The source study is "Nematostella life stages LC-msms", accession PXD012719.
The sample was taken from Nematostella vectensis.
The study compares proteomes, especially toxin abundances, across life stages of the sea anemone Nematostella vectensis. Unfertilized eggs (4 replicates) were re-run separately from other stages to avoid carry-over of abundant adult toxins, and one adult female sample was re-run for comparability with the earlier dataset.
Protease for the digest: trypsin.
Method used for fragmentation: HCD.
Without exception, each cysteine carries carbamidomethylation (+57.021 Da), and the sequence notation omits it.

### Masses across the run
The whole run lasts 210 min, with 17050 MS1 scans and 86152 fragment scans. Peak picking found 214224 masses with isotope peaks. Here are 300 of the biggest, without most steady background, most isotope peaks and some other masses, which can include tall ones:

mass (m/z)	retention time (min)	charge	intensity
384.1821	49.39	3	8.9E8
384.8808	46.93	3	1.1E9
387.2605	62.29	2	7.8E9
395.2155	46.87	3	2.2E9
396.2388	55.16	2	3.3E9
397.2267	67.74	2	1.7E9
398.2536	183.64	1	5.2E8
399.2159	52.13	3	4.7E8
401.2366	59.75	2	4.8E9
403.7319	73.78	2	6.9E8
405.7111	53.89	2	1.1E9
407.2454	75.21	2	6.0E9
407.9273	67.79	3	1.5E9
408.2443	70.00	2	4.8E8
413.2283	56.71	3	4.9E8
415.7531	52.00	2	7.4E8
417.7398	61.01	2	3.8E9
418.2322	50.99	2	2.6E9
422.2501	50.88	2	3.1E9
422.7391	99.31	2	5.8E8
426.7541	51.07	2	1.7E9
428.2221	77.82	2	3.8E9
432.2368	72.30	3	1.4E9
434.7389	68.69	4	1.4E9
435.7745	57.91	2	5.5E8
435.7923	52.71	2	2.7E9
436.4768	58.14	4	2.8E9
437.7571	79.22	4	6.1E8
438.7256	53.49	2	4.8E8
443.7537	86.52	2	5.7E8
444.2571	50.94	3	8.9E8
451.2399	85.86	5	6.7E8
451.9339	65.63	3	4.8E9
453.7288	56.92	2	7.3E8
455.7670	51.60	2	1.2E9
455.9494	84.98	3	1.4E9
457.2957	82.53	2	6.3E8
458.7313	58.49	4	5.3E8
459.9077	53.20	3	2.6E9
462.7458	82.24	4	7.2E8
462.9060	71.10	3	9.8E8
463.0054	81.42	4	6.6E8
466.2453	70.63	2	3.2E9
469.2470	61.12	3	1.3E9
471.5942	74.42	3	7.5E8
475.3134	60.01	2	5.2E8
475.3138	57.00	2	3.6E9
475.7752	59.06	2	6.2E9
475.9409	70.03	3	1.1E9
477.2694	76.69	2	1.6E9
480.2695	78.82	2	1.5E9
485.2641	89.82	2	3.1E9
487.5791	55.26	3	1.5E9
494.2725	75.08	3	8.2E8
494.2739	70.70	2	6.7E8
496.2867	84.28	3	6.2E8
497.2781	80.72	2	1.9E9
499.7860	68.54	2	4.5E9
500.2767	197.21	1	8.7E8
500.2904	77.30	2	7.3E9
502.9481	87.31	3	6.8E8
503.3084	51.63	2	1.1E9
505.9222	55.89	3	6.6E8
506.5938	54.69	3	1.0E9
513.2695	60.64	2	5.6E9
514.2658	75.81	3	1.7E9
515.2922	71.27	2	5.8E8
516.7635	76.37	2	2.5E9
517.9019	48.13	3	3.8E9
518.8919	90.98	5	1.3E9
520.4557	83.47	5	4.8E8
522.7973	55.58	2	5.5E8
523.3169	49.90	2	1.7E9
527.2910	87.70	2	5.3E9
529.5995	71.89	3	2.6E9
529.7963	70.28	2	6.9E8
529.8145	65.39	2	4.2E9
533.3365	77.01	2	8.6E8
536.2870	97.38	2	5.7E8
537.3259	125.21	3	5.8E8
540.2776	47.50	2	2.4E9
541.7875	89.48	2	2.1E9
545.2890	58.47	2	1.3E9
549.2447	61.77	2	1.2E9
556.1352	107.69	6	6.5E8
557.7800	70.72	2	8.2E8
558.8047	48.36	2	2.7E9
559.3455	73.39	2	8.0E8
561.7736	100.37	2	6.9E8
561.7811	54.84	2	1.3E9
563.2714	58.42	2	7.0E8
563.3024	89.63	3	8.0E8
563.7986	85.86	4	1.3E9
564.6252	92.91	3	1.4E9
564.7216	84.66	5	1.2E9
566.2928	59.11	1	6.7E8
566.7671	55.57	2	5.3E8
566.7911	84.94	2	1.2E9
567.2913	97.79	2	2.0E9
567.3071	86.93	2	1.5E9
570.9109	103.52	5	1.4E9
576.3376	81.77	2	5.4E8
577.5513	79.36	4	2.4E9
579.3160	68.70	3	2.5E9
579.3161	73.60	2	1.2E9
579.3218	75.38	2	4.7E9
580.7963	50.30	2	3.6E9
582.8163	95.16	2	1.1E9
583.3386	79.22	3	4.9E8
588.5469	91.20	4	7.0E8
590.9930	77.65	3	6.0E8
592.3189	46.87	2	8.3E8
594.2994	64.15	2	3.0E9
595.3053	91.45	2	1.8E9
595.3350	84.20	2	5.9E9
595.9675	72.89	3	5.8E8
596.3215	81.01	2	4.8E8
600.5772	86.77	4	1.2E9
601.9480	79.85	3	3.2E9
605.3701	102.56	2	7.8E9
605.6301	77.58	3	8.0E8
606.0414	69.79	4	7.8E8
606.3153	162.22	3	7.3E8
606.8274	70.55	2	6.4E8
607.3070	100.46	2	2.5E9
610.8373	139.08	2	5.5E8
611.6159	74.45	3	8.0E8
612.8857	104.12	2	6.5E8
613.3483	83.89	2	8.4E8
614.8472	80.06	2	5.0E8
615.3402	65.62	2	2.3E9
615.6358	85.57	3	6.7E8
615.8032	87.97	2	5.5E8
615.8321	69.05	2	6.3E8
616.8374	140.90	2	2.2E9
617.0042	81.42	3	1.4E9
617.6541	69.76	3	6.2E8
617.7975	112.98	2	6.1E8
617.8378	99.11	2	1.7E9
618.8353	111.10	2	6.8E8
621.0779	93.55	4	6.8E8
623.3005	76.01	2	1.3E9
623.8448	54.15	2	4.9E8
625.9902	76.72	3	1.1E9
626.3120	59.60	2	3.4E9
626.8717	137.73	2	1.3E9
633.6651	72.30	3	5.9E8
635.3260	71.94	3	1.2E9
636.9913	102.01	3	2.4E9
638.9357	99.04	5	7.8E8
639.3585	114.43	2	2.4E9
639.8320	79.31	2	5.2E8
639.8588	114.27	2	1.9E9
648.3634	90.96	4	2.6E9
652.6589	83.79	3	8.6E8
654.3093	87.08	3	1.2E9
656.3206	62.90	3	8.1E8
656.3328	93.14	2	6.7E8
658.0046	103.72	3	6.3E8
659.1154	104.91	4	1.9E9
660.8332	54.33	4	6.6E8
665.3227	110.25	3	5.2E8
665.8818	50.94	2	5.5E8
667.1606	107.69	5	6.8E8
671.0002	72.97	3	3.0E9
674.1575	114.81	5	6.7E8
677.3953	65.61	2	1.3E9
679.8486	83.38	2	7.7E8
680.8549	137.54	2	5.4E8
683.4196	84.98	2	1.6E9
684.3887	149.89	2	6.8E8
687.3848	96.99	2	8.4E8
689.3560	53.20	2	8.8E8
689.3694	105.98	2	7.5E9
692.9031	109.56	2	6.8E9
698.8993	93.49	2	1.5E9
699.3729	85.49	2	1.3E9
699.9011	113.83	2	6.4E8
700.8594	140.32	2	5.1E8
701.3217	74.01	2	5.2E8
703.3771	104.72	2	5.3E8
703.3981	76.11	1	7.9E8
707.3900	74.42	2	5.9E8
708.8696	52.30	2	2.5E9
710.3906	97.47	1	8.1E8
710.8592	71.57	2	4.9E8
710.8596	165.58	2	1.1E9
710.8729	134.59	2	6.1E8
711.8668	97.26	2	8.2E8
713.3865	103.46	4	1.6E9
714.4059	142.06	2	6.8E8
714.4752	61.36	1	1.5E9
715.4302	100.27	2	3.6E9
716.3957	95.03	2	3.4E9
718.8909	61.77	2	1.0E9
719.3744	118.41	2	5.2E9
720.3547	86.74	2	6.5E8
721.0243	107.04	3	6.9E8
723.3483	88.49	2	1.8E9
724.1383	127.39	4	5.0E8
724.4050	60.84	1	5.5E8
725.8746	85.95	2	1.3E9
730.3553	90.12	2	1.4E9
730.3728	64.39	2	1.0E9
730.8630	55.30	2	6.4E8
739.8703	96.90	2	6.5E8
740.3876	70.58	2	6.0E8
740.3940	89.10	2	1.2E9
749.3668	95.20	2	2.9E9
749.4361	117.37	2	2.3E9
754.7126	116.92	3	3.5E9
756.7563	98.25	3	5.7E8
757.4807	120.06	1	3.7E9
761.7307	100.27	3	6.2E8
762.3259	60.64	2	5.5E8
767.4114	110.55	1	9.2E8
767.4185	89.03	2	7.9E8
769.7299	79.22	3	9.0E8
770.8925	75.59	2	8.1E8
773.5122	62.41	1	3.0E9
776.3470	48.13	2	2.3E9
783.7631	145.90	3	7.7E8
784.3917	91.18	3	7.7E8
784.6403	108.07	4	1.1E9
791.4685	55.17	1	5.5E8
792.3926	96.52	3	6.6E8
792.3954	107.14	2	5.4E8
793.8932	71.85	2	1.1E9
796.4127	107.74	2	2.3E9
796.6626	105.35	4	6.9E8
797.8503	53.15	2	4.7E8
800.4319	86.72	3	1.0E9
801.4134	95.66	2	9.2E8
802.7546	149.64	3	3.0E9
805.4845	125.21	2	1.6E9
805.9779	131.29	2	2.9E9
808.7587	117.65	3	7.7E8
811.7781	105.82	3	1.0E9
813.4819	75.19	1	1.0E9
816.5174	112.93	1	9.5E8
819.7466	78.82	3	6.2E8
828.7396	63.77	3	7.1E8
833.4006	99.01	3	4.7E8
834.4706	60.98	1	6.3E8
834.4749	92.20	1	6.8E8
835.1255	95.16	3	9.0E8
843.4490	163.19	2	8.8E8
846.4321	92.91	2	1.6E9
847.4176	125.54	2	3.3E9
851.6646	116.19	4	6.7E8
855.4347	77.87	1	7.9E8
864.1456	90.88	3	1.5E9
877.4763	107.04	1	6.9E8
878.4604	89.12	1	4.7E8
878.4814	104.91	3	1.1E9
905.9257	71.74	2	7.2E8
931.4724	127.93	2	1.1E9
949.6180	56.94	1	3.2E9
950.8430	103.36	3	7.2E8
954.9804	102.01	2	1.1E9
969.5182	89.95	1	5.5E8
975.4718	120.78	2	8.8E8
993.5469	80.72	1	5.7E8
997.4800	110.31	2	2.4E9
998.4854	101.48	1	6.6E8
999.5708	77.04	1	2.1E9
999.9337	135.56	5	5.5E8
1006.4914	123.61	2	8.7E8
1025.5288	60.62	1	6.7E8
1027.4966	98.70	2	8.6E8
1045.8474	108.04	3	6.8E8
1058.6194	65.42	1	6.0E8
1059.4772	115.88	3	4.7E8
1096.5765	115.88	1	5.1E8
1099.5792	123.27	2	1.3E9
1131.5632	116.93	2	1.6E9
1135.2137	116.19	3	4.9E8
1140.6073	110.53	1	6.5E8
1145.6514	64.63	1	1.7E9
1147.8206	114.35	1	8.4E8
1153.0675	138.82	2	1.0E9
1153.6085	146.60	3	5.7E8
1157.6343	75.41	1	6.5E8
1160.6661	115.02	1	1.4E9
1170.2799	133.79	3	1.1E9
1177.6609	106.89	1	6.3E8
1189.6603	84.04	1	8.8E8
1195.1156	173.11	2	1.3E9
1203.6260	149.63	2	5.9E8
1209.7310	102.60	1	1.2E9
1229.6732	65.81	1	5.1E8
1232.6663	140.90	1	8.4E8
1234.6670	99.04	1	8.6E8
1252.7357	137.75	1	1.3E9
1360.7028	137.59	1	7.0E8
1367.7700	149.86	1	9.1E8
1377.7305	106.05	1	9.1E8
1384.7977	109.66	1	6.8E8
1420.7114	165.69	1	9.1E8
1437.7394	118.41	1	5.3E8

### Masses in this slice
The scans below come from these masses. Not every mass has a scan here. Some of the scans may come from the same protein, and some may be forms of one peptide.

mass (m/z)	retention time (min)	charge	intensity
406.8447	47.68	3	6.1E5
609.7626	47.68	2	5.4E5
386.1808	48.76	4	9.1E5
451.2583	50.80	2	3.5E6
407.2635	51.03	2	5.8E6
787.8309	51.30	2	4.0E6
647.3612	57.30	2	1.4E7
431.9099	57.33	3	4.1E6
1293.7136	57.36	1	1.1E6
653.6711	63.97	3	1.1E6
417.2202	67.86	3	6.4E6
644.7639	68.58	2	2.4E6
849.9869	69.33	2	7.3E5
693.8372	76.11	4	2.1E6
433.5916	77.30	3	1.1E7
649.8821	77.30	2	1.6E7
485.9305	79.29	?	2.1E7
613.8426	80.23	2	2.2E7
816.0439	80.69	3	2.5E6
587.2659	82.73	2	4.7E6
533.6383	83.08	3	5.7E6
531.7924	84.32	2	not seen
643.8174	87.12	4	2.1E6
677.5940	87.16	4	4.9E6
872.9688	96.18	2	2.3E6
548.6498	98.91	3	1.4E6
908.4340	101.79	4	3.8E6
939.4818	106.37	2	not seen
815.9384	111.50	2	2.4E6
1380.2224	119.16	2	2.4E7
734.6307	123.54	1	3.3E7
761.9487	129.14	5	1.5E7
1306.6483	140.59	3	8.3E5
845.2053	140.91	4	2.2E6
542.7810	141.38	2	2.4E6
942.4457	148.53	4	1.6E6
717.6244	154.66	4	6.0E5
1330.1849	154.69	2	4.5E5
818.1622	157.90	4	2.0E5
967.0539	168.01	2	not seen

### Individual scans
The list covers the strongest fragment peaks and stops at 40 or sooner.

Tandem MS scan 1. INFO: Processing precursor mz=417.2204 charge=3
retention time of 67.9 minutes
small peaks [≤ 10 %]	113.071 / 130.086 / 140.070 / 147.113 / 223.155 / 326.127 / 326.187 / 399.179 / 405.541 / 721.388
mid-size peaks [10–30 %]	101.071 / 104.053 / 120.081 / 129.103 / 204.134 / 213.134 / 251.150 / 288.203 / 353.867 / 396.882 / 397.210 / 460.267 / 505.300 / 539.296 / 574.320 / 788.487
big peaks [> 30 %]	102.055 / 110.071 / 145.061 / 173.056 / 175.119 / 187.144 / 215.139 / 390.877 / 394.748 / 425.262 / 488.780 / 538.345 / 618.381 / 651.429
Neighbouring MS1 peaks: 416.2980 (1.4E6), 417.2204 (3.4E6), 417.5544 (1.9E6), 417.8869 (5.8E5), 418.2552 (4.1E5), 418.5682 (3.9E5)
Match: unassigned

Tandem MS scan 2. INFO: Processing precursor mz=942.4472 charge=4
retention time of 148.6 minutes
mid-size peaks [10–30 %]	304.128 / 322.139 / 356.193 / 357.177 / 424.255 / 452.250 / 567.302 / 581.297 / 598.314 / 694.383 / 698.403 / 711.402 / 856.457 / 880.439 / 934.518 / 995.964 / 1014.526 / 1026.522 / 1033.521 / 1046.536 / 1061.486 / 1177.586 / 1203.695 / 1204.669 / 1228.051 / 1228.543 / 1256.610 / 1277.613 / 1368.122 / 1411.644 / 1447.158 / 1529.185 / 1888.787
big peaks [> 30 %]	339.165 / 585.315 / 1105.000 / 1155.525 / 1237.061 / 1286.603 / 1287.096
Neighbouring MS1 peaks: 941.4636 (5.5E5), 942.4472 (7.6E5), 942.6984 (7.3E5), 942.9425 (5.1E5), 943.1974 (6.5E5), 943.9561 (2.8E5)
Match: QINLELYASYVYTSMACYFDREDVHLPGFHK
Match confidence: firm, 99%
Next best: none in contention
From: Ferritin (NEMVEDRAFT_v1g191126, A7SLM6)
Annotated peaks:
y20(2+): 1237.06
y5: 585.32
y19(2+): 1155.53
y21(2+)+i: 1287.10
b3-17: 339.17
y18(2+): 1105.00
y21(2+): 1286.60
b4-17: 452.25
y24(2+): 1447.16
b5-17: 581.30
b9-18: 1014.53
y23(2+): 1411.64
y20-17(2+): 1228.54
y17(2+): 1061.49
y16(2+): 995.96
b6-17: 694.38
y22(2+): 1368.12
y6: 698.40
int YAS-18: 304.13
int NLE: 357.18
y8: 934.52
b10-18: 1177.59
y20-18(2+): 1228.05
b7-18: 856.46
b6: 711.40
int YAS: 322.14
y14(2+): 880.44
b5: 598.31
b3: 356.19

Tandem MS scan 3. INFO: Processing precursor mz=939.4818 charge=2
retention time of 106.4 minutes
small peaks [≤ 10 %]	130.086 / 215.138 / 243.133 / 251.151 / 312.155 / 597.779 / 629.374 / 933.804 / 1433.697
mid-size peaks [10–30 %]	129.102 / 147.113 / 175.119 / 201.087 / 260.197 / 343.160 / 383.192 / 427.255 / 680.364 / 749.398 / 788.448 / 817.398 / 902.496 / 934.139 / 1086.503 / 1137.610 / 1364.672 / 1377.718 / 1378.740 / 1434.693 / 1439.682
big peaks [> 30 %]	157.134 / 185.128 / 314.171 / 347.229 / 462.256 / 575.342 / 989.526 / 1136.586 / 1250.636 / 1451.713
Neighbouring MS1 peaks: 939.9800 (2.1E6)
Match: LAELSNNFSNNVLDSIK
Match confidence: firm, 99%
Next best: none in contention
From: oligopeptidase A (NEMVEDRAFT_v1g114762, A7SDW2)
Annotated peaks:
b3: 314.17
b2: 185.13
y9: 989.53
y13: 1451.71
y5: 575.34
y3: 347.23
y10: 1136.59
y4: 462.26
a2: 157.13
y11: 1250.64
y12: 1364.67
y1: 147.11
y8: 902.50
y13-17: 1434.69
y1-18: 129.10
int AE: 201.09
y7: 788.45
b4: 427.26
y2: 260.20
int EL: 243.13
y1-17: 130.09
y13-18: 1433.70
int EL-28: 215.14

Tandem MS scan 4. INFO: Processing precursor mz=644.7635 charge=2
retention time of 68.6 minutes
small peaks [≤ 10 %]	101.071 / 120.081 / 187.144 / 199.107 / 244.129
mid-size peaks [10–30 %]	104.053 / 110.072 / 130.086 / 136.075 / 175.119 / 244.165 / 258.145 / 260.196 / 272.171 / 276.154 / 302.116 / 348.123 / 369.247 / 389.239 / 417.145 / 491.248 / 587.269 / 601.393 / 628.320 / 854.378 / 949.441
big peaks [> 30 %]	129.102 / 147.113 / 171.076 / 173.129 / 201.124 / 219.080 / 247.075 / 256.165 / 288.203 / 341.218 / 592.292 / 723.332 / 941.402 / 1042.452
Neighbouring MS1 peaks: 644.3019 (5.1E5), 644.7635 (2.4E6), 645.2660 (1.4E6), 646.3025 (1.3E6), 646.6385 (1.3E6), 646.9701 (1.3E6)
Match: DMTSMMTSQEK
Match confidence: firm, 99%
Next best: none in contention
From: Luc7-like protein 3 (NEMVEDRAFT_v1g137810, A7SYE8)
Annotated peaks:
a2: 219.08
y1-18: 129.10
b2: 247.08
y1: 147.11
y6: 723.33
y8: 941.40
y9: 1042.45
y5: 592.29
y7: 854.38
y2: 276.15
y1-17: 130.09
y4: 491.25
y2-18: 258.15
imm M: 104.05
b3: 348.12
b4-18: 417.15
imm Q: 101.07

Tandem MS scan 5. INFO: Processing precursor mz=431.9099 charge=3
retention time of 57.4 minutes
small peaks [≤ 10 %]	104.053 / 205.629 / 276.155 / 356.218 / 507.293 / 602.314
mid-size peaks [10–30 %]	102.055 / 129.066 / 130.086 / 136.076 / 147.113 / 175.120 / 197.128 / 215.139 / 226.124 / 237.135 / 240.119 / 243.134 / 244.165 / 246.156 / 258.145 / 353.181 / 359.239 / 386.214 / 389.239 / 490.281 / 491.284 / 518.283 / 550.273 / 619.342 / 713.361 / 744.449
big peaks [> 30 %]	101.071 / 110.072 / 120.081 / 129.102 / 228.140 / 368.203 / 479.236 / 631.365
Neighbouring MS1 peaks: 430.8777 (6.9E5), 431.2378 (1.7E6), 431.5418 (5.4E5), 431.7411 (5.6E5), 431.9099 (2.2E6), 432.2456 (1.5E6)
Match: HVNQALIELEK
Match confidence: firm, 99%
Next best: none in contention
From: Ferritin (NEMVEDRAFT_v1g191126, A7SLM6)
Annotated peaks:
b4: 479.24
imm Q: 101.07
y5: 631.37
y1-18: 129.10
imm H: 110.07
y1: 147.11
b5: 550.27
b2: 237.14
y4: 518.28
y3: 389.24
b4(2+): 240.12
y6: 744.45
imm E: 102.06
y1-17: 130.09
y2-18: 258.15
y2: 276.16
int LIE: 356.22

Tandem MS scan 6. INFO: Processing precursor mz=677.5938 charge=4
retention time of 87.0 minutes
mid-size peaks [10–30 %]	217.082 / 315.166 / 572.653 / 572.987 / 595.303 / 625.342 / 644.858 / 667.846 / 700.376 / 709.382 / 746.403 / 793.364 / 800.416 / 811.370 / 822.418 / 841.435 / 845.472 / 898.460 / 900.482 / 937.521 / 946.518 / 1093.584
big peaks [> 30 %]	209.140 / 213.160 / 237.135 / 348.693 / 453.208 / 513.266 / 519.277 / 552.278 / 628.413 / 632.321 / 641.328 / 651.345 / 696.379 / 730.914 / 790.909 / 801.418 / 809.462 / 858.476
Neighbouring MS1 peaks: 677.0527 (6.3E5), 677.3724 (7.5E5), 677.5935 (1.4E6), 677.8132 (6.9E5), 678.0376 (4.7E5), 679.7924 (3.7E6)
Match: HVMNLESVNTYEGTHDIHGLILGR picked at isotope +2
Match confidence: good, 90%
Next best: none in contention
From: glutaryl-CoA dehydrogenase (ETF) (NEMVEDRAFT_v1g159736, A7RKC0)
Annotated peaks:
b2: 237.14
y17(3+): 632.32
a2: 209.14
y14(2+): 790.91
y6: 628.41
b7-18: 793.36
int VNT: 315.17
y16(2+): 898.46
b5: 595.30
y12(2+): 644.86
y15(2+): 841.44
y13(2+): 709.38
b7: 811.37
y13-18(2+): 700.38

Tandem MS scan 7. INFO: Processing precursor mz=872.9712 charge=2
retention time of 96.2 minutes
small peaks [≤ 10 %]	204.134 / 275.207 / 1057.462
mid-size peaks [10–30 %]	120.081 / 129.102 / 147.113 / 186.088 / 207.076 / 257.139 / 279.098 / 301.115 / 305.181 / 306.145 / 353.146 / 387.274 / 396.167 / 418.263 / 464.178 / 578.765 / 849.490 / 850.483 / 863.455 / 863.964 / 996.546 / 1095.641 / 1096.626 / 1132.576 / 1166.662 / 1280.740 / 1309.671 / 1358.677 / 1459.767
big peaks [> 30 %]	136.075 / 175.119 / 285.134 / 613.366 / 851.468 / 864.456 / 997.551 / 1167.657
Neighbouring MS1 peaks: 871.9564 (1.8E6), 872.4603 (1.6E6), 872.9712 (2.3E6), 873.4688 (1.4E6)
Match: YDGQIAVFGIEFQKK picked at isotope +2
Match confidence: good, 90%
Next best: none in contention
From: THIF-type NAD/FAD binding fold domain-containing protein (NEMVEDRAFT_v1g69055, A7T5P1)
Annotated peaks:
y10+i: 1167.66
y8+i: 997.55
imm Y: 136.08
y1-18: 129.10
b4: 464.18
b2: 279.10
y8: 996.55
y10: 1166.66
precursor-17(2+)+i: 863.96
imm F: 120.08
int DGQ: 301.12
y7: 849.49
y1: 147.11
precursor-17(2+): 863.46
y2: 275.21

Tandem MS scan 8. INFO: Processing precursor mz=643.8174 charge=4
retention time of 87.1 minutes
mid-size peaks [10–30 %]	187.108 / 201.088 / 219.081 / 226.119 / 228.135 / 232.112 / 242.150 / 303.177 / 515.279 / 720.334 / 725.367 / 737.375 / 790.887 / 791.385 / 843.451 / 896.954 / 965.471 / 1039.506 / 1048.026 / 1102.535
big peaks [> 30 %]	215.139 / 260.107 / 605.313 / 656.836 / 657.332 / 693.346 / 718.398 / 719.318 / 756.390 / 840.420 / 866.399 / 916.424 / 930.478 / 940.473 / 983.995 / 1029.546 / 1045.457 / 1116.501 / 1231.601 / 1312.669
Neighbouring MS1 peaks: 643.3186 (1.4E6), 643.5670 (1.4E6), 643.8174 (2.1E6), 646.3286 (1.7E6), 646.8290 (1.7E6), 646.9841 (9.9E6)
Match: SAMSVQSSLVMHPIHVFGTEEQR picked at isotope +2
Match confidence: firm, 98%
Next best: none in contention
From: glutaryl-CoA dehydrogenase (ETF) (NEMVEDRAFT_v1g159736, A7RKC0)
Annotated peaks:
y17(2+): 984.00
y7: 866.40
y11(2+)+i: 657.33
y11: 1312.67
y14(2+): 840.42
y16(2+): 940.47
y11(2+): 656.84
y13(2+)+i: 791.39
y13(2+): 790.89
y2: 303.18
y18-17(2+): 1039.51
y15(2+): 896.95
y12(2+): 725.37
y18(2+): 1048.03
y8: 965.47
y9: 1102.54

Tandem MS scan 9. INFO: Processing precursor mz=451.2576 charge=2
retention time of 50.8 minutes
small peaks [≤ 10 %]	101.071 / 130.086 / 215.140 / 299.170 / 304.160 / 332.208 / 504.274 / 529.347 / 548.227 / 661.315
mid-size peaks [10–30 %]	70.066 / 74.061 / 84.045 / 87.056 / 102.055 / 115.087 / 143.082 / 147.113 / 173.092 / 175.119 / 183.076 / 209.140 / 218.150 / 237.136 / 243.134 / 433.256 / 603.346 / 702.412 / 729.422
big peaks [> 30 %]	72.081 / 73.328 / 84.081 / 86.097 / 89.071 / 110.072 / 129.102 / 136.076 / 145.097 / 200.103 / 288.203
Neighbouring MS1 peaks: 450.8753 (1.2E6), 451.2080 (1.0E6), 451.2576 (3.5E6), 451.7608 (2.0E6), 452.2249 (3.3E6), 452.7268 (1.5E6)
Match: AQVVTDIR
Match confidence: firm, 99%
Next best: none in contention
From: Ras-GAP domain-containing protein (NEMVEDRAFT_v1g218988, A7SXE3)
Annotated peaks:
imm L/I: 86.10
b2: 200.10
y2: 288.20
imm V: 72.08
y6: 702.41
b2-17: 183.08
y5: 603.35
y1: 175.12
imm Q-17: 84.05
imm T: 74.06
b3: 299.17
y4: 504.27
imm Q: 101.07

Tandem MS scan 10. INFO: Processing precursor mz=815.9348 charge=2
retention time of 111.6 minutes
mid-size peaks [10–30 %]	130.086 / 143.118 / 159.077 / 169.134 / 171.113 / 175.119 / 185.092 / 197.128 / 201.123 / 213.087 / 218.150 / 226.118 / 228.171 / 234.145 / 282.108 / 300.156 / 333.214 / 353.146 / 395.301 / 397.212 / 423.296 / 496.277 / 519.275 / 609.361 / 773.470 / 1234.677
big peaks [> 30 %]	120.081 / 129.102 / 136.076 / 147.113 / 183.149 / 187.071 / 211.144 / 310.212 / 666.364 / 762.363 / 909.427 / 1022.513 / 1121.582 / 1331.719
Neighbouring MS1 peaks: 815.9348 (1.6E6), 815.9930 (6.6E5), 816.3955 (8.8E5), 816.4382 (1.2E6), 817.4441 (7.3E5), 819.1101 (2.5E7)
Match: GELPLVIFNEGEVSK
Match confidence: firm, 99%
Next best: none in contention
From: Phosphoacetylglucosamine mutase (NEMVEDRAFT_v1g242391, A7S2H7)
Annotated peaks:
int LP: 211.14
y9: 1022.51
y8: 909.43
int LP-28: 183.15
y1-18: 129.10
int PLV: 310.21
y10: 1121.58
imm F: 120.08
b2: 187.07
y12: 1331.72
y12(2+): 666.36
y7: 762.36
y1: 147.11
y2: 234.15
b6: 609.36
int LPLV: 423.30
y1-17: 130.09
b3: 300.16
a2: 159.08
y11: 1234.68
b4: 397.21
y5: 519.28
y3: 333.21

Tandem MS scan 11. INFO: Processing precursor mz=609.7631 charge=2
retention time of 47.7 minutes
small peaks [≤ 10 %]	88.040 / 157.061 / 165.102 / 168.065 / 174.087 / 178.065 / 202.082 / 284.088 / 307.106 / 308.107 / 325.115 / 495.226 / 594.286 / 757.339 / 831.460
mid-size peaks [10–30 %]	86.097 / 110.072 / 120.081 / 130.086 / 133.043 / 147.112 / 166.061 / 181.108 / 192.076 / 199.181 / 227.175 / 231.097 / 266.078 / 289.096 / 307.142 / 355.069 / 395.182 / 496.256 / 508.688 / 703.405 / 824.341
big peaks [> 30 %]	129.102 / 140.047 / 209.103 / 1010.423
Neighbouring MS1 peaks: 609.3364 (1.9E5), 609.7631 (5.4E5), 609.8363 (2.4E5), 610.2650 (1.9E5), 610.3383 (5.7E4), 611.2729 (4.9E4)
Match: AHWSDSEVCK
Match confidence: good, 90%
Next best: none in contention
From: Luc7-like protein 3 (NEMVEDRAFT_v1g137810, A7SYE8)
Annotated peaks:
b2: 209.10
y1-18: 129.10
y8: 1010.42
imm H: 110.07
imm C(cam): 133.04
y1: 147.11
y2: 307.14
a2: 181.11
y7: 824.34
y1-17: 130.09
b3: 395.18
imm D: 88.04

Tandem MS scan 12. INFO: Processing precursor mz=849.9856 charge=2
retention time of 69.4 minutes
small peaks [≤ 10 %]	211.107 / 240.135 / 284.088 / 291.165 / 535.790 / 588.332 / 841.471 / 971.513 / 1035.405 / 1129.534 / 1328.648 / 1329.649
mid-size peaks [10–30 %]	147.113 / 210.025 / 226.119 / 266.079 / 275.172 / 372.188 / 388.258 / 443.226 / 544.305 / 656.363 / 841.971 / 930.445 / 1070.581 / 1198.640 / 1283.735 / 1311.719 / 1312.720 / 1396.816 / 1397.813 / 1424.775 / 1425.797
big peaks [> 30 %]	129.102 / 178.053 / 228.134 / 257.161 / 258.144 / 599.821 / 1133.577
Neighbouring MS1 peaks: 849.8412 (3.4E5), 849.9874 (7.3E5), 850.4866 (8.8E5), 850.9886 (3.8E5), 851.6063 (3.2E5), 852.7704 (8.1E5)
Match: VQFGRPLASNQLIQK
Match confidence: firm, 99%
Next best: none in contention
From: glutaryl-CoA dehydrogenase (ETF) (NEMVEDRAFT_v1g159736, A7RKC0)
Annotated peaks:
b2: 228.13
y2-17: 258.14
y1-18: 129.10
y2-18: 257.16
b11(2+): 599.82
b13: 1424.78
y2: 275.17
b12+i: 1312.72
a13+i: 1397.81
b12(2+): 656.36
int SNQL: 443.23
b12: 1311.72
b10: 1070.58
y3: 388.26
a13: 1396.82
b11: 1198.64
y1: 147.11
b5: 588.33
precursor-17(2+): 841.47
b10(2+): 535.79
b2-17: 211.11

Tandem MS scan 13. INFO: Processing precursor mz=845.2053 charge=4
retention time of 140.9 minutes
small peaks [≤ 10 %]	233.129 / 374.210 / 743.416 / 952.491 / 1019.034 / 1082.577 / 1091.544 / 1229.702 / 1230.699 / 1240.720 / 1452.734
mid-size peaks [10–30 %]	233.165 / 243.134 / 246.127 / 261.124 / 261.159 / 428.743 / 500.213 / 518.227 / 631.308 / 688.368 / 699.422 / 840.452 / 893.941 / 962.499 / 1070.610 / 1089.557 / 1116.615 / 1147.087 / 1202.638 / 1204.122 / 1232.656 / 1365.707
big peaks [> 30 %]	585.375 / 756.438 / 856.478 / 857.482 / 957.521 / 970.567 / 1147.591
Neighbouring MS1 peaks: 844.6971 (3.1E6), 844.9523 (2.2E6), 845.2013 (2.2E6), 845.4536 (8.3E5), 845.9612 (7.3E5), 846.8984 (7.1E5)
Match: LFETALREEIYSKVDQ[+0.9840]LQEIITGNPTVIR picked at isotope +1
Match confidence: good, 85%
Next best: none in contention
From: Ras-GAP domain-containing protein (NEMVEDRAFT_v1g218988, A7SXE3)
Annotated peaks:
y8: 857.48
y7: 756.44
y9: 970.57
b19(2+): 1147.59
y5: 585.38
int EI: 243.13
b10: 1202.64
a2: 233.17
b11: 1365.71
b9: 1089.56
y6: 699.42
b20(2+): 1204.12
b16(2+): 962.50
b14(2+): 840.45
b2: 261.16
b17(2+): 1019.03
b12: 1452.73

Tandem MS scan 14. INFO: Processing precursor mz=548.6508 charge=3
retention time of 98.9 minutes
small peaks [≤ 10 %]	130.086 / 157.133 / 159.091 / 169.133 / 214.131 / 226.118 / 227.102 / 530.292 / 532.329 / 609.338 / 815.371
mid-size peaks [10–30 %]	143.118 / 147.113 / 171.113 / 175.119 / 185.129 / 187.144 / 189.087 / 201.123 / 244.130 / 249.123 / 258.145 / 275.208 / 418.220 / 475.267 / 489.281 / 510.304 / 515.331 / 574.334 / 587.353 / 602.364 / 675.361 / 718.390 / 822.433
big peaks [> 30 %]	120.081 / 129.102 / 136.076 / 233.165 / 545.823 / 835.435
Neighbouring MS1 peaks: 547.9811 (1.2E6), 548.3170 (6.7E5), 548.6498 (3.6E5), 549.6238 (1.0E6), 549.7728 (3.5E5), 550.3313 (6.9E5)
Match: GRPAKPDALLALYGLS picked at isotope +2
Match confidence: fair, 70%
Next best: none in contention
From: oligopeptidase A (NEMVEDRAFT_v1g114762, A7SDW2), if the peptide is right
Annotated peaks:
imm Y: 136.08
b11(2+): 545.82
b12(2+): 602.36
y2-18: 201.12
b10(2+): 510.30
y3-18: 258.15
b2: 214.13

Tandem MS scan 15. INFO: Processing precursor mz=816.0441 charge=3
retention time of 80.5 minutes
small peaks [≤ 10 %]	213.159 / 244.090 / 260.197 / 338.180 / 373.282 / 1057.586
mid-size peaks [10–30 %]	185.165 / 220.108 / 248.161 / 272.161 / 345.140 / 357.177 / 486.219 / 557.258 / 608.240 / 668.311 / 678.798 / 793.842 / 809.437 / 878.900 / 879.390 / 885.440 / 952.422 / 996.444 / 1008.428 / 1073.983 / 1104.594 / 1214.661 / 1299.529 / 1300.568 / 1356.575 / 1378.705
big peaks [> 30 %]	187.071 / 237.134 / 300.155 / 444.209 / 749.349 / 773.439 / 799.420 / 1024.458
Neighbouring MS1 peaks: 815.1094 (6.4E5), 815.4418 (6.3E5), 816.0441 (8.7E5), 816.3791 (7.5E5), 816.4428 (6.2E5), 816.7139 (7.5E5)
Match: GEIVGSFGLTEPNHGSDPGSMETK
Match confidence: good, 90%
Next best: none in contention
From: glutaryl-CoA dehydrogenase (ETF) (NEMVEDRAFT_v1g159736, A7RKC0)
Annotated peaks:
y7: 749.35
b3: 300.16
y20(2+): 1024.46
b2: 187.07
y13: 1356.58
y18(2+): 952.42
y2: 248.16
int IV-28: 185.17
y10: 1008.43
y21(2+): 1073.98
y17(2+): 878.90
y13(2+): 678.80
int PNHGSD: 608.24
a3: 272.16
y15(2+): 793.84
int IV: 213.16

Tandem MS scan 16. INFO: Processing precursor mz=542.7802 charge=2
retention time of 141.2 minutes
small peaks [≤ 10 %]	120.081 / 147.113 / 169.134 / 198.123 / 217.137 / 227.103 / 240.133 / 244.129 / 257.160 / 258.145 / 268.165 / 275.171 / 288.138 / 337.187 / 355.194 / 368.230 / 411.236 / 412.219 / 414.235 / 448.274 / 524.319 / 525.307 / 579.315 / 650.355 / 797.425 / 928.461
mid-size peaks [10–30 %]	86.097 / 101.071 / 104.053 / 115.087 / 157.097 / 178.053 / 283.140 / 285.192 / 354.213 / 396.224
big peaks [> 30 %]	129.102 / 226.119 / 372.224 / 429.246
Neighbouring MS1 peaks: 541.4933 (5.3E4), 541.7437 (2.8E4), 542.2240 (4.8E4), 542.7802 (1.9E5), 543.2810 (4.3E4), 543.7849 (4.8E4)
Match: [+43.0058]-IMFAMTSIK
Match confidence: fair, 75%
Next best: none in contention
From: Small ribosomal subunit protein uS13 (NEMVEDRAFT_v1g245261, A7SH82), if the peptide is right
Annotated peaks:
a1: 129.10
imm L/I: 86.10
b1: 157.10
imm M: 104.05
y7: 797.43
imm F: 120.08
y6: 650.36
y1: 147.11
b2: 288.14
y8: 928.46
y5: 579.32
y4: 448.27

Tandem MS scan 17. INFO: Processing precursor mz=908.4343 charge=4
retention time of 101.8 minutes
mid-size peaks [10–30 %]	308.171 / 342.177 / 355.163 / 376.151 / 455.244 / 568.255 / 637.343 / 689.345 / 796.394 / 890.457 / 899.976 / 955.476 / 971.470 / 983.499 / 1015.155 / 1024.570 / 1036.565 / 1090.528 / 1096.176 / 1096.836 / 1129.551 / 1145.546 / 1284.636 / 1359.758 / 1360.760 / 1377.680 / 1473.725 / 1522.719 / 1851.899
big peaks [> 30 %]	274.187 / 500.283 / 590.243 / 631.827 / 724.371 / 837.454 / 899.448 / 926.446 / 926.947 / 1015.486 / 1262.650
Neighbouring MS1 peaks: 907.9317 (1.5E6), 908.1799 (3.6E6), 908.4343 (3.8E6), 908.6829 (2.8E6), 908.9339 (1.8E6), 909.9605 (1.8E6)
Match: GWVNQMESETGQTSKLPYDVDPEQALSHPEVR picked at isotope +3
Match confidence: fair, 70%
Next best: GWVNQMESETGQ[+0.9840]TSKLPYDVDPEQALSHPEVR picked at isotope +2 [speculative, 15%]
From: Ras-GAP domain-containing protein (NEMVEDRAFT_v1g218988, A7SXE3)
Annotated peaks (top candidate):
y11(2+): 631.83
y4: 500.28
y11: 1262.65
y16(2+)+i: 926.95
y16(2+): 926.45
y6: 724.37
y27(3+)+i: 1015.49
y7: 837.45
int PYDVD: 590.24
y2: 274.19
y24(3+): 899.45
int VNQ: 342.18
y5: 637.34
int PYD: 376.15
y12: 1377.68
y12(2+): 689.35
y26(3+): 971.47
y9: 1036.57
y27(3+): 1015.16
y16: 1851.90
int PEQ: 355.16
b5-17: 568.26
y14(2+): 796.39

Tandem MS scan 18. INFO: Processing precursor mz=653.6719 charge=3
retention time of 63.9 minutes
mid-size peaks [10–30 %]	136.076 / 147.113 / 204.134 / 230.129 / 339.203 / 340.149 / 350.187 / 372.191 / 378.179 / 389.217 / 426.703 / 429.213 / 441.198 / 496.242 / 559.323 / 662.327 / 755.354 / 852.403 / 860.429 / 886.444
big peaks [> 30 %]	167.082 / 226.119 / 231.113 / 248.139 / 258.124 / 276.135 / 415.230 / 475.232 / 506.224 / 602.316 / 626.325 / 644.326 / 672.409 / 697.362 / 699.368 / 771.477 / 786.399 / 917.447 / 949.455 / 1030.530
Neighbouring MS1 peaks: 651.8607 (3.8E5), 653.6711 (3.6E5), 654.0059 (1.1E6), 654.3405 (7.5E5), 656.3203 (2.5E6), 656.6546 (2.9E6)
Match: KPVAYLVCNQSPPSVDGK
Match confidence: good, 90%
Next best: none in contention
From: oligopeptidase A (NEMVEDRAFT_v1g114762, A7SDW2)
Annotated peaks:
y7: 699.37
y8: 786.40
b6: 672.41
b7: 771.48
y6: 602.32
imm Y: 136.08
y7(2+): 350.19
y2: 204.13
y1: 147.11
int PPSVD: 496.24
b5: 559.32

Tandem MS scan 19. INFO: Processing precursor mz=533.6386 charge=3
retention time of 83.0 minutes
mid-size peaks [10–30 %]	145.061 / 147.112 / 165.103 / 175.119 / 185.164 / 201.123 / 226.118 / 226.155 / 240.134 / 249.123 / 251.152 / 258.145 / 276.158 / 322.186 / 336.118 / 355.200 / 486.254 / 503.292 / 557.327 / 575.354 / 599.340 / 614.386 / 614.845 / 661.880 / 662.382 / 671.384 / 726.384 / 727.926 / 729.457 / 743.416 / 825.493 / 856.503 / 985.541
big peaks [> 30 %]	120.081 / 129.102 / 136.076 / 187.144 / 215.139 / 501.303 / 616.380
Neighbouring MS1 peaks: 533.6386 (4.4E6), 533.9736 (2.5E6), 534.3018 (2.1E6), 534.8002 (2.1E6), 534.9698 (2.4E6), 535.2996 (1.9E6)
Match: [+43.0058]-TLLDKEIEIPKEK
Match confidence: good, 90%
Next best: none in contention
From: Reticulon-like protein (NEMVEDRAFT_v1g139520, A7SZV0)
Annotated peaks:
y4: 501.30
y1-18: 129.10
b2-18: 240.13
y11(2+): 671.38
y4(2+): 251.15
b1: 145.06
b2: 258.15
y6: 743.42
b11(2+): 662.38
y12(2+): 727.93
y8: 985.54
y2: 276.16
y1: 147.11
y5: 614.39
y10(2+): 614.85
y9(2+): 557.33
int PKE: 355.20
y7: 856.50
b4: 486.25

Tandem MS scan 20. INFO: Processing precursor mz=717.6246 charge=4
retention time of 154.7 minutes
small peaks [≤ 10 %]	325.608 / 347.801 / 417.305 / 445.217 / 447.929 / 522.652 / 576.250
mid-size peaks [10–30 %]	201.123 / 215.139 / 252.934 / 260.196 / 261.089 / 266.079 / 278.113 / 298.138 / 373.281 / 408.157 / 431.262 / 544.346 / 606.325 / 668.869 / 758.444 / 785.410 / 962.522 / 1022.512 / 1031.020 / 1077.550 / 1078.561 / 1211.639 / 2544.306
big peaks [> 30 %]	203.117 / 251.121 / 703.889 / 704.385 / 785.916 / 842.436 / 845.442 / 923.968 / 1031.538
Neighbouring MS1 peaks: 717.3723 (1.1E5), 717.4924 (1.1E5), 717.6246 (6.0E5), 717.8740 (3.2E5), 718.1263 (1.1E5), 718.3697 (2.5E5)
Match: FMESVVLTLYNYASNAREEYLLLK picked at isotope +1
Match confidence: good, 90%
Next best: none in contention
From: Ras-GAP domain-containing protein (NEMVEDRAFT_v1g218988, A7SXE3)
Annotated peaks:
y15(2+): 923.97
y14(2+): 842.44
a2: 251.12
y12(2+)+i: 704.39
y13(2+)+i: 785.92
y12(2+): 703.89
int YN: 278.11
y13(2+): 785.41
y18-18(2+): 1078.56
y2: 260.20
int ME: 261.09
int LT: 215.14
y17-17(2+): 1022.51
b3: 408.16
y3: 373.28
y17(2+): 1031.02
b5-18: 576.25

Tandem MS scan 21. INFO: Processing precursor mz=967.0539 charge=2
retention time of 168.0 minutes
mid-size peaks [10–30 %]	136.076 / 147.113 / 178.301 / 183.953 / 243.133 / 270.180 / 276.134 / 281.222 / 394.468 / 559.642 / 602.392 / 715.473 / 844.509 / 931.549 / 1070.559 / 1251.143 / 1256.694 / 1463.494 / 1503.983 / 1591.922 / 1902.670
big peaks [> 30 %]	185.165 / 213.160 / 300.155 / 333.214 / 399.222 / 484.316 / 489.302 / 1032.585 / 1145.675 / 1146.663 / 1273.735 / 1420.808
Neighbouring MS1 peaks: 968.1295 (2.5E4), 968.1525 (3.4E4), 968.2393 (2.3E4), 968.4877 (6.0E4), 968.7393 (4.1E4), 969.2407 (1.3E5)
Match: VLEGLFQLTSEILGVSVK picked at isotope +1
Match confidence: firm, 99%
Next best: none in contention
From: oligopeptidase A (NEMVEDRAFT_v1g114762, A7SDW2)
Annotated peaks:
y3: 333.21
y10: 1032.59
a2: 185.17
y13: 1420.81
b2: 213.16
y11: 1145.68
y5: 489.30
int LEG: 300.16
b4: 399.22
y12: 1273.74
y9: 931.55
int FQ: 276.13
y8: 844.51
y1: 147.11
y12-17: 1256.69
y6: 602.39
y7: 715.47
int LE: 243.13
int LGV: 270.18

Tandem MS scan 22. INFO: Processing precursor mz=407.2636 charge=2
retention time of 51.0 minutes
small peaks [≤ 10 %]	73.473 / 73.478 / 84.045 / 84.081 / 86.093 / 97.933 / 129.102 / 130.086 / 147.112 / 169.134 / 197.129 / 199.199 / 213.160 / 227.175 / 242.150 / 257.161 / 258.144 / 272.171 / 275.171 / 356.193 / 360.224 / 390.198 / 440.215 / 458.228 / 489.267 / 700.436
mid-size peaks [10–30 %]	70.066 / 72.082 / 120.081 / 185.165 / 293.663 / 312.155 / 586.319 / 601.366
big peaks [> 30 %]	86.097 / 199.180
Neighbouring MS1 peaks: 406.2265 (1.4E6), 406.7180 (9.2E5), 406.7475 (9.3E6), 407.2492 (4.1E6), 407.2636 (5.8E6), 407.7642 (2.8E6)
Match: IVLQNVK
Match confidence: good, 90%
Next best: none in contention
From: Ferritin (NEMVEDRAFT_v1g191126, A7SLM6)
Annotated peaks:
imm L/I: 86.10
a2: 185.17
y5: 601.37
imm V: 72.08
y1-18: 129.10
b2: 213.16
y1: 147.11
imm K-17: 84.08
int LQ: 242.15
y3: 360.22
y1-17: 130.09
int LQN: 356.19
y6: 700.44
imm Q-17: 84.05

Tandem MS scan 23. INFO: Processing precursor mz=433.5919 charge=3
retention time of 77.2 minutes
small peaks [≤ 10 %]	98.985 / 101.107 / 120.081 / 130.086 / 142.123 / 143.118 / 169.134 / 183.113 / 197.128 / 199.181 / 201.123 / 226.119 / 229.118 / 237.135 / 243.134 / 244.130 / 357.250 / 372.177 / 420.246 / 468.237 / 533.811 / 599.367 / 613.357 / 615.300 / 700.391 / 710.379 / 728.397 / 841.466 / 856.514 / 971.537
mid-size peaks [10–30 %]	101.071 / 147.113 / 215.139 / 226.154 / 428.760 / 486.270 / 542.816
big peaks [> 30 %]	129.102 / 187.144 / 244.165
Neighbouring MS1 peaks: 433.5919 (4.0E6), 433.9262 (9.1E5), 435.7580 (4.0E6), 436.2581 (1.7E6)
Match: TLLDKEIEIPK
Match confidence: firm, 99%
Next best: none in contention
From: Reticulon-like protein (NEMVEDRAFT_v1g139520, A7SZV0)
Annotated peaks:
a2: 187.14
y2: 244.17
y1-18: 129.10
b2: 215.14
y8(2+): 486.27
y9(2+): 542.82
y1: 147.11
y2-18: 226.15
y7(2+): 428.76
y3: 357.25
y1-17: 130.09
int LD-28: 201.12
int EIE: 372.18
int DK: 244.13
y7-17(2+): 420.25
y7: 856.51
int LD: 229.12
int EI: 243.13
b2-18: 197.13
y8: 971.54
y9-18(2+): 533.81
imm K: 101.11
b6: 700.39

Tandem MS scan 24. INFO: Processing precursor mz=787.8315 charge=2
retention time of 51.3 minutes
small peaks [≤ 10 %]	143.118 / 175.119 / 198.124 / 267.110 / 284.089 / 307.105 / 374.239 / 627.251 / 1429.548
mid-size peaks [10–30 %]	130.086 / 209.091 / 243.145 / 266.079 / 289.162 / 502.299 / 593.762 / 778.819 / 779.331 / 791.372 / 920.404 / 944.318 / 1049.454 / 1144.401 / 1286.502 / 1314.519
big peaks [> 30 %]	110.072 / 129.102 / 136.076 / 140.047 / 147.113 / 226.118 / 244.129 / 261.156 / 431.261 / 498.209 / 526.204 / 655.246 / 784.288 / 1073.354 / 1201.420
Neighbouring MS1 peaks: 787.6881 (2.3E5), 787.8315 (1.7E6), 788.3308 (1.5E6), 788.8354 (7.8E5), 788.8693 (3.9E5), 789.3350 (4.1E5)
Match: [-17.0265]-QNYHEECEAGINK
Match confidence: firm, 99%
Next best: none in contention
From: Ferritin (NEMVEDRAFT_v1g191126, A7SLM6)
Annotated peaks:
y2: 261.16
y1-18: 129.10
imm H: 110.07
b10: 1201.42
b4: 526.20
a4: 498.21
b5: 655.25
b6: 784.29
y1: 147.11
y2-17: 244.13
imm Y: 136.08
y4: 431.26
b8: 1073.35
y9: 1049.45
y10(2+): 593.76
b9: 1144.40
y1-17: 130.09
precursor-18(2+): 778.82
y5: 502.30
b7: 944.32
y7: 791.37
y2-18: 243.15
a5: 627.25
int HE: 267.11
y3: 374.24

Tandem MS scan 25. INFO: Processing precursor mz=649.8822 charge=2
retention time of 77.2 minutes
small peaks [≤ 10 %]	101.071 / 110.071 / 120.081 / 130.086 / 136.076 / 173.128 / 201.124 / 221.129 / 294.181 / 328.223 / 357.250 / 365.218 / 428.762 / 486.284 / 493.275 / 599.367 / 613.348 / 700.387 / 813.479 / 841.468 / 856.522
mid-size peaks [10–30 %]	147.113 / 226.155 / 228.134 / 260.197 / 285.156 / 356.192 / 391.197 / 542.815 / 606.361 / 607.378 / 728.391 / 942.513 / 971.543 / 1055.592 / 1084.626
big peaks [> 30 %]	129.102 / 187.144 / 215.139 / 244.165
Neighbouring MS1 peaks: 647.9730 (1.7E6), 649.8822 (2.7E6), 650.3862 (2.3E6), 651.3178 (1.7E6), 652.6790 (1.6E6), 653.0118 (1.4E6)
The same neutral mass as scan 23, in a different charge state and at about the same time. Recurring here: that scan's b2, b6, y1, y2, y3, y7(2+), y8 and y9(2+).
Match: TLLDKEIEIPK
Match confidence: firm, 99%
Next best: none in contention
From: Reticulon-like protein (NEMVEDRAFT_v1g139520, A7SZV0)
Annotated peaks:
y2: 244.17
a2: 187.14
b2: 215.14
y1-18: 129.10
y1: 147.11
y9(2+): 542.82
y2-18: 226.16
y9: 1084.63
b9: 1055.59
y8: 971.54
b8: 942.51
y3: 357.25
y1-17: 130.09
b6: 700.39
y7(2+): 428.76
b7: 813.48
b3: 328.22

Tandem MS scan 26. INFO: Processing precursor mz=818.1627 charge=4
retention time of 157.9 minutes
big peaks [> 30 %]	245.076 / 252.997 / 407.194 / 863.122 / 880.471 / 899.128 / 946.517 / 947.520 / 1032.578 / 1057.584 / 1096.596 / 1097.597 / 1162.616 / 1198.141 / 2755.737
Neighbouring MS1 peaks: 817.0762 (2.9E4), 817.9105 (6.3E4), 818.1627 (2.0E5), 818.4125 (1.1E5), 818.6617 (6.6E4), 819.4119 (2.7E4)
Match: DEWGSGLEAMQTALDLEKHVNQALIELEK picked at isotope +2
Match confidence: tentative, 60%
Next best: none in contention
From: Ferritin (NEMVEDRAFT_v1g191126, A7SLM6), if the peptide is right
Annotated peaks:
b2: 245.08
y9: 1057.58
y19(2+): 1096.60
y16(2+): 946.52

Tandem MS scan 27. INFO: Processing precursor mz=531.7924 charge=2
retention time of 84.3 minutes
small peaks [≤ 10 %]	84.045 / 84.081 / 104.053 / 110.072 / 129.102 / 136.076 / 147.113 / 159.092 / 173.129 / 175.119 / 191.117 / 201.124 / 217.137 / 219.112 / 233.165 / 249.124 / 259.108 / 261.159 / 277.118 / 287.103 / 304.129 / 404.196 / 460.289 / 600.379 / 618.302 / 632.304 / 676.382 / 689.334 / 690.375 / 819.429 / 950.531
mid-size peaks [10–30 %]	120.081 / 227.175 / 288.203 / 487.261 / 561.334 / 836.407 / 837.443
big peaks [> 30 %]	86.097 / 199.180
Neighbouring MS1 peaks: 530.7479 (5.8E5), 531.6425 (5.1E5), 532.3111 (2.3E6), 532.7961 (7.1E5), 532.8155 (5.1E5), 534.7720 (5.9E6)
Match: LIFAMPQSR
Match confidence: firm, 99%
Next best: none in contention
From: Ras-GAP domain-containing protein (NEMVEDRAFT_v1g218988, A7SXE3)
Annotated peaks:
imm L/I: 86.10
a2: 199.18
imm F: 120.08
b2: 227.18
y7: 836.41
y4: 487.26
imm M: 104.05
y1: 175.12
y6: 689.33
int IF-28: 233.17
y5: 618.30
int FA: 219.11
int IF: 261.16
imm Q-17: 84.05
int FA-28: 191.12

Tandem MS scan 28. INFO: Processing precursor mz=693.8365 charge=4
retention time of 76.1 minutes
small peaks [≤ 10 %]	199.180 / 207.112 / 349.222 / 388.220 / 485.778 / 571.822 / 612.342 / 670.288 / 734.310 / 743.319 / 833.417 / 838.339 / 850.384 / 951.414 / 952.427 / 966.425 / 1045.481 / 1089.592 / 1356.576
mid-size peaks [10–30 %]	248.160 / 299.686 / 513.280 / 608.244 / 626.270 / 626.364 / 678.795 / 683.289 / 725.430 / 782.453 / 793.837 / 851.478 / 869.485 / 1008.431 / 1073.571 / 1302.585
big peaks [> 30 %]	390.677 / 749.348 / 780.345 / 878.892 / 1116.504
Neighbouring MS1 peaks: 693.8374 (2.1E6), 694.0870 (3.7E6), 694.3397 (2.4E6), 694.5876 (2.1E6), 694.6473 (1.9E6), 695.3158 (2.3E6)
Compared with scan 15, the neutral mass is about 326.21 Da heavier. Recurring here: scan 15's y2, y7, y10, y13, y13(2+), y15(2+), y17(2+) and y18(2+). Moved by the same mass: that scan's b2 to 513.28 (b5 here), b3 to 626.36 (b6 here).
Match: LGRGEIVGSFGLTEPNHGSDPGSMETK
Match confidence: firm, 99%
Next best: none in contention
From: glutaryl-CoA dehydrogenase (ETF) (NEMVEDRAFT_v1g159736, A7RKC0)
Annotated peaks:
y7: 749.35
y17(2+): 878.89
y13(2+): 678.80
b6: 626.36
y15(2+): 793.84
b9: 869.49
b7: 725.43
y10: 1008.43
b9-18: 851.48
y2: 248.16
b8: 782.45
b11: 1073.57
b5: 513.28
int PNHGSD: 608.24
y13-17(2+): 670.29
y14-18(2+): 734.31
y13: 1356.58
y18(2+): 952.43
y16(2+): 850.38
y9: 951.41
y14(2+): 743.32
Likely co-fragmented peptide: GSGYTLHGTNGAWPGSGFCR [z=3] - y5 626.27, y6 683.29, y7 780.35, y8 966.43, b12 1116.50, b13 1302.59

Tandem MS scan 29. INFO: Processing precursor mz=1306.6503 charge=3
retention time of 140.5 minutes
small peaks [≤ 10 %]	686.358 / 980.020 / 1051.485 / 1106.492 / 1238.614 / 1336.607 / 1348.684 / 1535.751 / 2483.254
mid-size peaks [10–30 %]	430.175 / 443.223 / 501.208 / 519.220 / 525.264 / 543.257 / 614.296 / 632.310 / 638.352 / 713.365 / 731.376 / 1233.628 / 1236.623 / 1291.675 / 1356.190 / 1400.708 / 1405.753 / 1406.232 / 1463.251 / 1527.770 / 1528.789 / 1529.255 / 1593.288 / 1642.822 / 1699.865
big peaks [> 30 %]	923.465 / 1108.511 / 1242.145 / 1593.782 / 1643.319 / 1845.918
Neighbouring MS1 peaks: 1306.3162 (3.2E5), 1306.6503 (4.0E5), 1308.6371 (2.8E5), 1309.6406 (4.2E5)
Match: ASATGMIVMEDVEVPAENLLPNVEGLKGPFSCLNSAR picked at isotope +2
Match confidence: good, 90%
Next best: none in contention
From: glutaryl-CoA dehydrogenase (ETF) (NEMVEDRAFT_v1g159736, A7RKC0)
Annotated peaks:
y23(2+): 1242.15
y17: 1845.92
y29(2+)+i: 1593.78
y17(2+): 923.47
y30(2+)+i: 1643.32
y10: 1108.51
y25(2+): 1356.19
y29(2+): 1593.29
y24(2+): 1291.68
y27(2+): 1463.25
b7-18: 614.30
b7: 632.31
int PAENLL: 638.35
b6-18: 501.21
y30(2+): 1642.82
y28(2+): 1527.77
b6: 519.22
y26(2+): 1405.75
b8: 731.38
b8-18: 713.37
y11: 1236.62
int PAENL: 525.26
y23-17(2+): 1233.63
y23: 2483.25
y14: 1535.75
y9: 1051.49
y18(2+): 980.02
b11: 1106.49

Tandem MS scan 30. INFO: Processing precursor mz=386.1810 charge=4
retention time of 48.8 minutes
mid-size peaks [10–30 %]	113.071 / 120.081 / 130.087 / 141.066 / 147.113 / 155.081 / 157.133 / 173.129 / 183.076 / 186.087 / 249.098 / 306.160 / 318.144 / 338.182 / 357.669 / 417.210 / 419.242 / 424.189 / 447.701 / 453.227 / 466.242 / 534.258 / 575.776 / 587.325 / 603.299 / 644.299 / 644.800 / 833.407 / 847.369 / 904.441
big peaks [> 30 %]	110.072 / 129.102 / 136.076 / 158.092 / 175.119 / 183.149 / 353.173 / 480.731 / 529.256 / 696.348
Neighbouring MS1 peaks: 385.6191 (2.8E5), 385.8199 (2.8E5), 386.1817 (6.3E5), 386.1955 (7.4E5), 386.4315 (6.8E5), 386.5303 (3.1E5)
Match: unassigned

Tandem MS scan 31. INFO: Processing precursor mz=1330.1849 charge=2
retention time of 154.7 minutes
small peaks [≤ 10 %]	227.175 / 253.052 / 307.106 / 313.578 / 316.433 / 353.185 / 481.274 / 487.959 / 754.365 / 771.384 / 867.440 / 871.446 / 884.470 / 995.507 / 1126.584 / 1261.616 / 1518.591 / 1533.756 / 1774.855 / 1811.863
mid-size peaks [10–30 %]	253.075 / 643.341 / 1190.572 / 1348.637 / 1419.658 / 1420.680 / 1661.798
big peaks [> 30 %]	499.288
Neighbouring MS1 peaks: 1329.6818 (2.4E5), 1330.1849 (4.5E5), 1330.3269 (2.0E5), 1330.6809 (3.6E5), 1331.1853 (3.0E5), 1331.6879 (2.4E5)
Match: AQVVTDIRSNQQLENDLNLMDIK picked at isotope +2
Match confidence: speculative, 30%
Next best: none in contention
From: Ras-GAP domain-containing protein (NEMVEDRAFT_v1g218988, A7SXE3), if the peptide is right
Annotated peaks:
b5: 499.29
b21-18(2+): 1190.57
y15: 1774.86
b5-18: 481.27
b16: 1811.86

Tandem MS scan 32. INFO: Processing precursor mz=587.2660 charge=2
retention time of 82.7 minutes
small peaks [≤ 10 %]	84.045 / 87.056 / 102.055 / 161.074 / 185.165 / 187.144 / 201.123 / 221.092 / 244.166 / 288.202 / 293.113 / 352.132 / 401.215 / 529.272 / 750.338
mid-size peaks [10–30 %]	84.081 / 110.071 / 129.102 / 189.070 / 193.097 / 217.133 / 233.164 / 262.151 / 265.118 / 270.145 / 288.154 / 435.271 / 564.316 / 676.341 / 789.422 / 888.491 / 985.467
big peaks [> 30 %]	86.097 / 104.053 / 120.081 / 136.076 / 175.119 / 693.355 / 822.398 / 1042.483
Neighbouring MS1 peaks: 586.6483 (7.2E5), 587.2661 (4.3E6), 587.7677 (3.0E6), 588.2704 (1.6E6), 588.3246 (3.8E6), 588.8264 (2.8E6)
Match: MGYEEEFLR
Match confidence: firm, 99%
Next best: none in contention
From: Luc7-like protein 3 (NEMVEDRAFT_v1g137810, A7SYE8)
Annotated peaks:
imm Y: 136.08
imm L/I: 86.10
imm M: 104.05
imm F: 120.08
y8: 1042.48
y5: 693.36
y1: 175.12
y6: 822.40
b2: 189.07
y7: 985.47
y4: 564.32
int GY-28: 193.10
y3: 435.27
int YE-28: 265.12
y2: 288.20
a2: 161.07
imm E-18: 84.05
int GY: 221.09
b3: 352.13
imm E: 102.06
int YE: 293.11

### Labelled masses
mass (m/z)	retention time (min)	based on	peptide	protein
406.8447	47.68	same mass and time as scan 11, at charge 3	AHWSDSEVCK	Luc7-like protein 3 (A7SYE8)
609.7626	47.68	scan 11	AHWSDSEVCK	Luc7-like protein 3 (A7SYE8)
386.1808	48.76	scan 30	unlabelled	-
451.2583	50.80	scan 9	AQVVTDIR	Ras-GAP domain-containing protein (A7SXE3)
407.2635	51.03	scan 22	IVLQNVK	Ferritin (A7SLM6)
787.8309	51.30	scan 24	[-17.0265]-QNYHEECEAGINK	Ferritin (A7SLM6)
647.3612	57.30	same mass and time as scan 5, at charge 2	HVNQALIELEK	Ferritin (A7SLM6)
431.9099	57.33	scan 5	HVNQALIELEK	Ferritin (A7SLM6)
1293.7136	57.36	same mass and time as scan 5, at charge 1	HVNQALIELEK	Ferritin (A7SLM6)
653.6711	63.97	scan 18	KPVAYLVCNQSPPSVDGK	oligopeptidase A (A7SDW2)
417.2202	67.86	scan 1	unlabelled	-
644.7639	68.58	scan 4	DMTSMMTSQEK	Luc7-like protein 3 (A7SYE8)
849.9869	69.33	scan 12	VQFGRPLASNQLIQK	glutaryl-CoA dehydrogenase (ETF) (A7RKC0)
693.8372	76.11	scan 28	LGRGEIVGSFGLTEPNHGSDPGSMETK	glutaryl-CoA dehydrogenase (ETF) (A7RKC0)
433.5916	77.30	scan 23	TLLDKEIEIPK	Reticulon-like protein (A7SZV0)
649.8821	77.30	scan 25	TLLDKEIEIPK	Reticulon-like protein (A7SZV0)
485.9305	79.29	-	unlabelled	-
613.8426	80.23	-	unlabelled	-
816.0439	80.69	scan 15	GEIVGSFGLTEPNHGSDPGSMETK	glutaryl-CoA dehydrogenase (ETF) (A7RKC0)
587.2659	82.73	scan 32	MGYEEEFLR	Luc7-like protein 3 (A7SYE8)
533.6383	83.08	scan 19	[+43.0058]-TLLDKEIEIPKEK	Reticulon-like protein (A7SZV0)
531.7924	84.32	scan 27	LIFAMPQSR	Ras-GAP domain-containing protein (A7SXE3)
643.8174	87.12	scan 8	SAMSVQSSLVMHPIHVFGTEEQR picked at isotope +2	glutaryl-CoA dehydrogenase (ETF) (A7RKC0)
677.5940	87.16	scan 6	HVMNLESVNTYEGTHDIHGLILGR picked at isotope +2	glutaryl-CoA dehydrogenase (ETF) (A7RKC0)
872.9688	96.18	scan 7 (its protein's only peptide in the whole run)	YDGQIAVFGIEFQKK picked at isotope +2	THIF-type NAD/FAD binding fold domain-containing protein (A7T5P1) (rests on one peptide)
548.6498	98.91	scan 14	GRPAKPDALLALYGLS picked at isotope +2 (uncertain)	oligopeptidase A (A7SDW2), if the peptide is right
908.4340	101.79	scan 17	GWVNQMESETGQTSKLPYDVDPEQALSHPEVR picked at isotope +3 (uncertain)	Ras-GAP domain-containing protein (A7SXE3)
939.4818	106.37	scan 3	LAELSNNFSNNVLDSIK	oligopeptidase A (A7SDW2)
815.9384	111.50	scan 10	GELPLVIFNEGEVSK	Phosphoacetylglucosamine mutase (A7S2H7)
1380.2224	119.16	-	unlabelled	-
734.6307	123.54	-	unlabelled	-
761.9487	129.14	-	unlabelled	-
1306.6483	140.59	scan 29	ASATGMIVMEDVEVPAENLLPNVEGLKGPFSCLNSAR picked at isotope +2	glutaryl-CoA dehydrogenase (ETF) (A7RKC0)
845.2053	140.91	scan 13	LFETALREEIYSKVDQ[+0.9840]LQEIITGNPTVIR picked at isotope +1	Ras-GAP domain-containing protein (A7SXE3)
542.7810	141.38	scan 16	[+43.0058]-IMFAMTSIK (uncertain)	Small ribosomal subunit protein uS13 (A7SH82), if the peptide is right
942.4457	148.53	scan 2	QINLELYASYVYTSMACYFDREDVHLPGFHK	Ferritin (A7SLM6)
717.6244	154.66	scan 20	FMESVVLTLYNYASNAREEYLLLK picked at isotope +1	Ras-GAP domain-containing protein (A7SXE3)
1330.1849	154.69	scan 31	AQVVTDIRSNQQLENDLNLMDIK picked at isotope +2 (only a guess)	Ras-GAP domain-containing protein (A7SXE3), if the peptide is right
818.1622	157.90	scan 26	DEWGSGLEAMQTALDLEKHVNQALIELEK picked at isotope +2 (uncertain)	Ferritin (A7SLM6), if the peptide is right
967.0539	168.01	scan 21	VLEGLFQLTSEILGVSVK picked at isotope +1	oligopeptidase A (A7SDW2)

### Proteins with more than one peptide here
- Scans 2, 5, 22 and 24: 4 peptides of Ferritin (NEMVEDRAFT_v1g191126, A7SLM6). These scans cover residues 6-49, 76-82 and 105-115 of its 171 residues. Scan 26 may belong here too.
- Scans 3, 18 and 21: 3 peptides of oligopeptidase A (NEMVEDRAFT_v1g114762, A7SDW2). These scans cover residues 170-186, 370-387 and 448-465 of its 689 residues. Scan 14 may belong here too.
- Scans 4, 11 and 32: 3 peptides of Luc7-like protein 3 (NEMVEDRAFT_v1g137810, A7SYE8). These scans cover residues 29-38, 81-89 and 170-180 of its 233 residues.
- Scans 6, 8, 12, 15, 28 and 29: 6 peptides of glutaryl-CoA dehydrogenase (ETF) (NEMVEDRAFT_v1g159736, A7RKC0). These scans cover residues 74-96, 103-129, 193-229, 255-269 and 338-361 of its 371 residues.
- Scans 9, 13, 17, 20 and 27: 5 peptides of Ras-GAP domain-containing protein (NEMVEDRAFT_v1g218988, A7SXE3). These scans cover residues 34-41, 77-85, 89-141 and 185-216 of its 794 residues. Scan 31 may belong here too.
- Scans 19, 23 and 25: 2 peptides of Reticulon-like protein (NEMVEDRAFT_v1g139520, A7SZV0). These scans cover residues 73-85 of its 177 residues.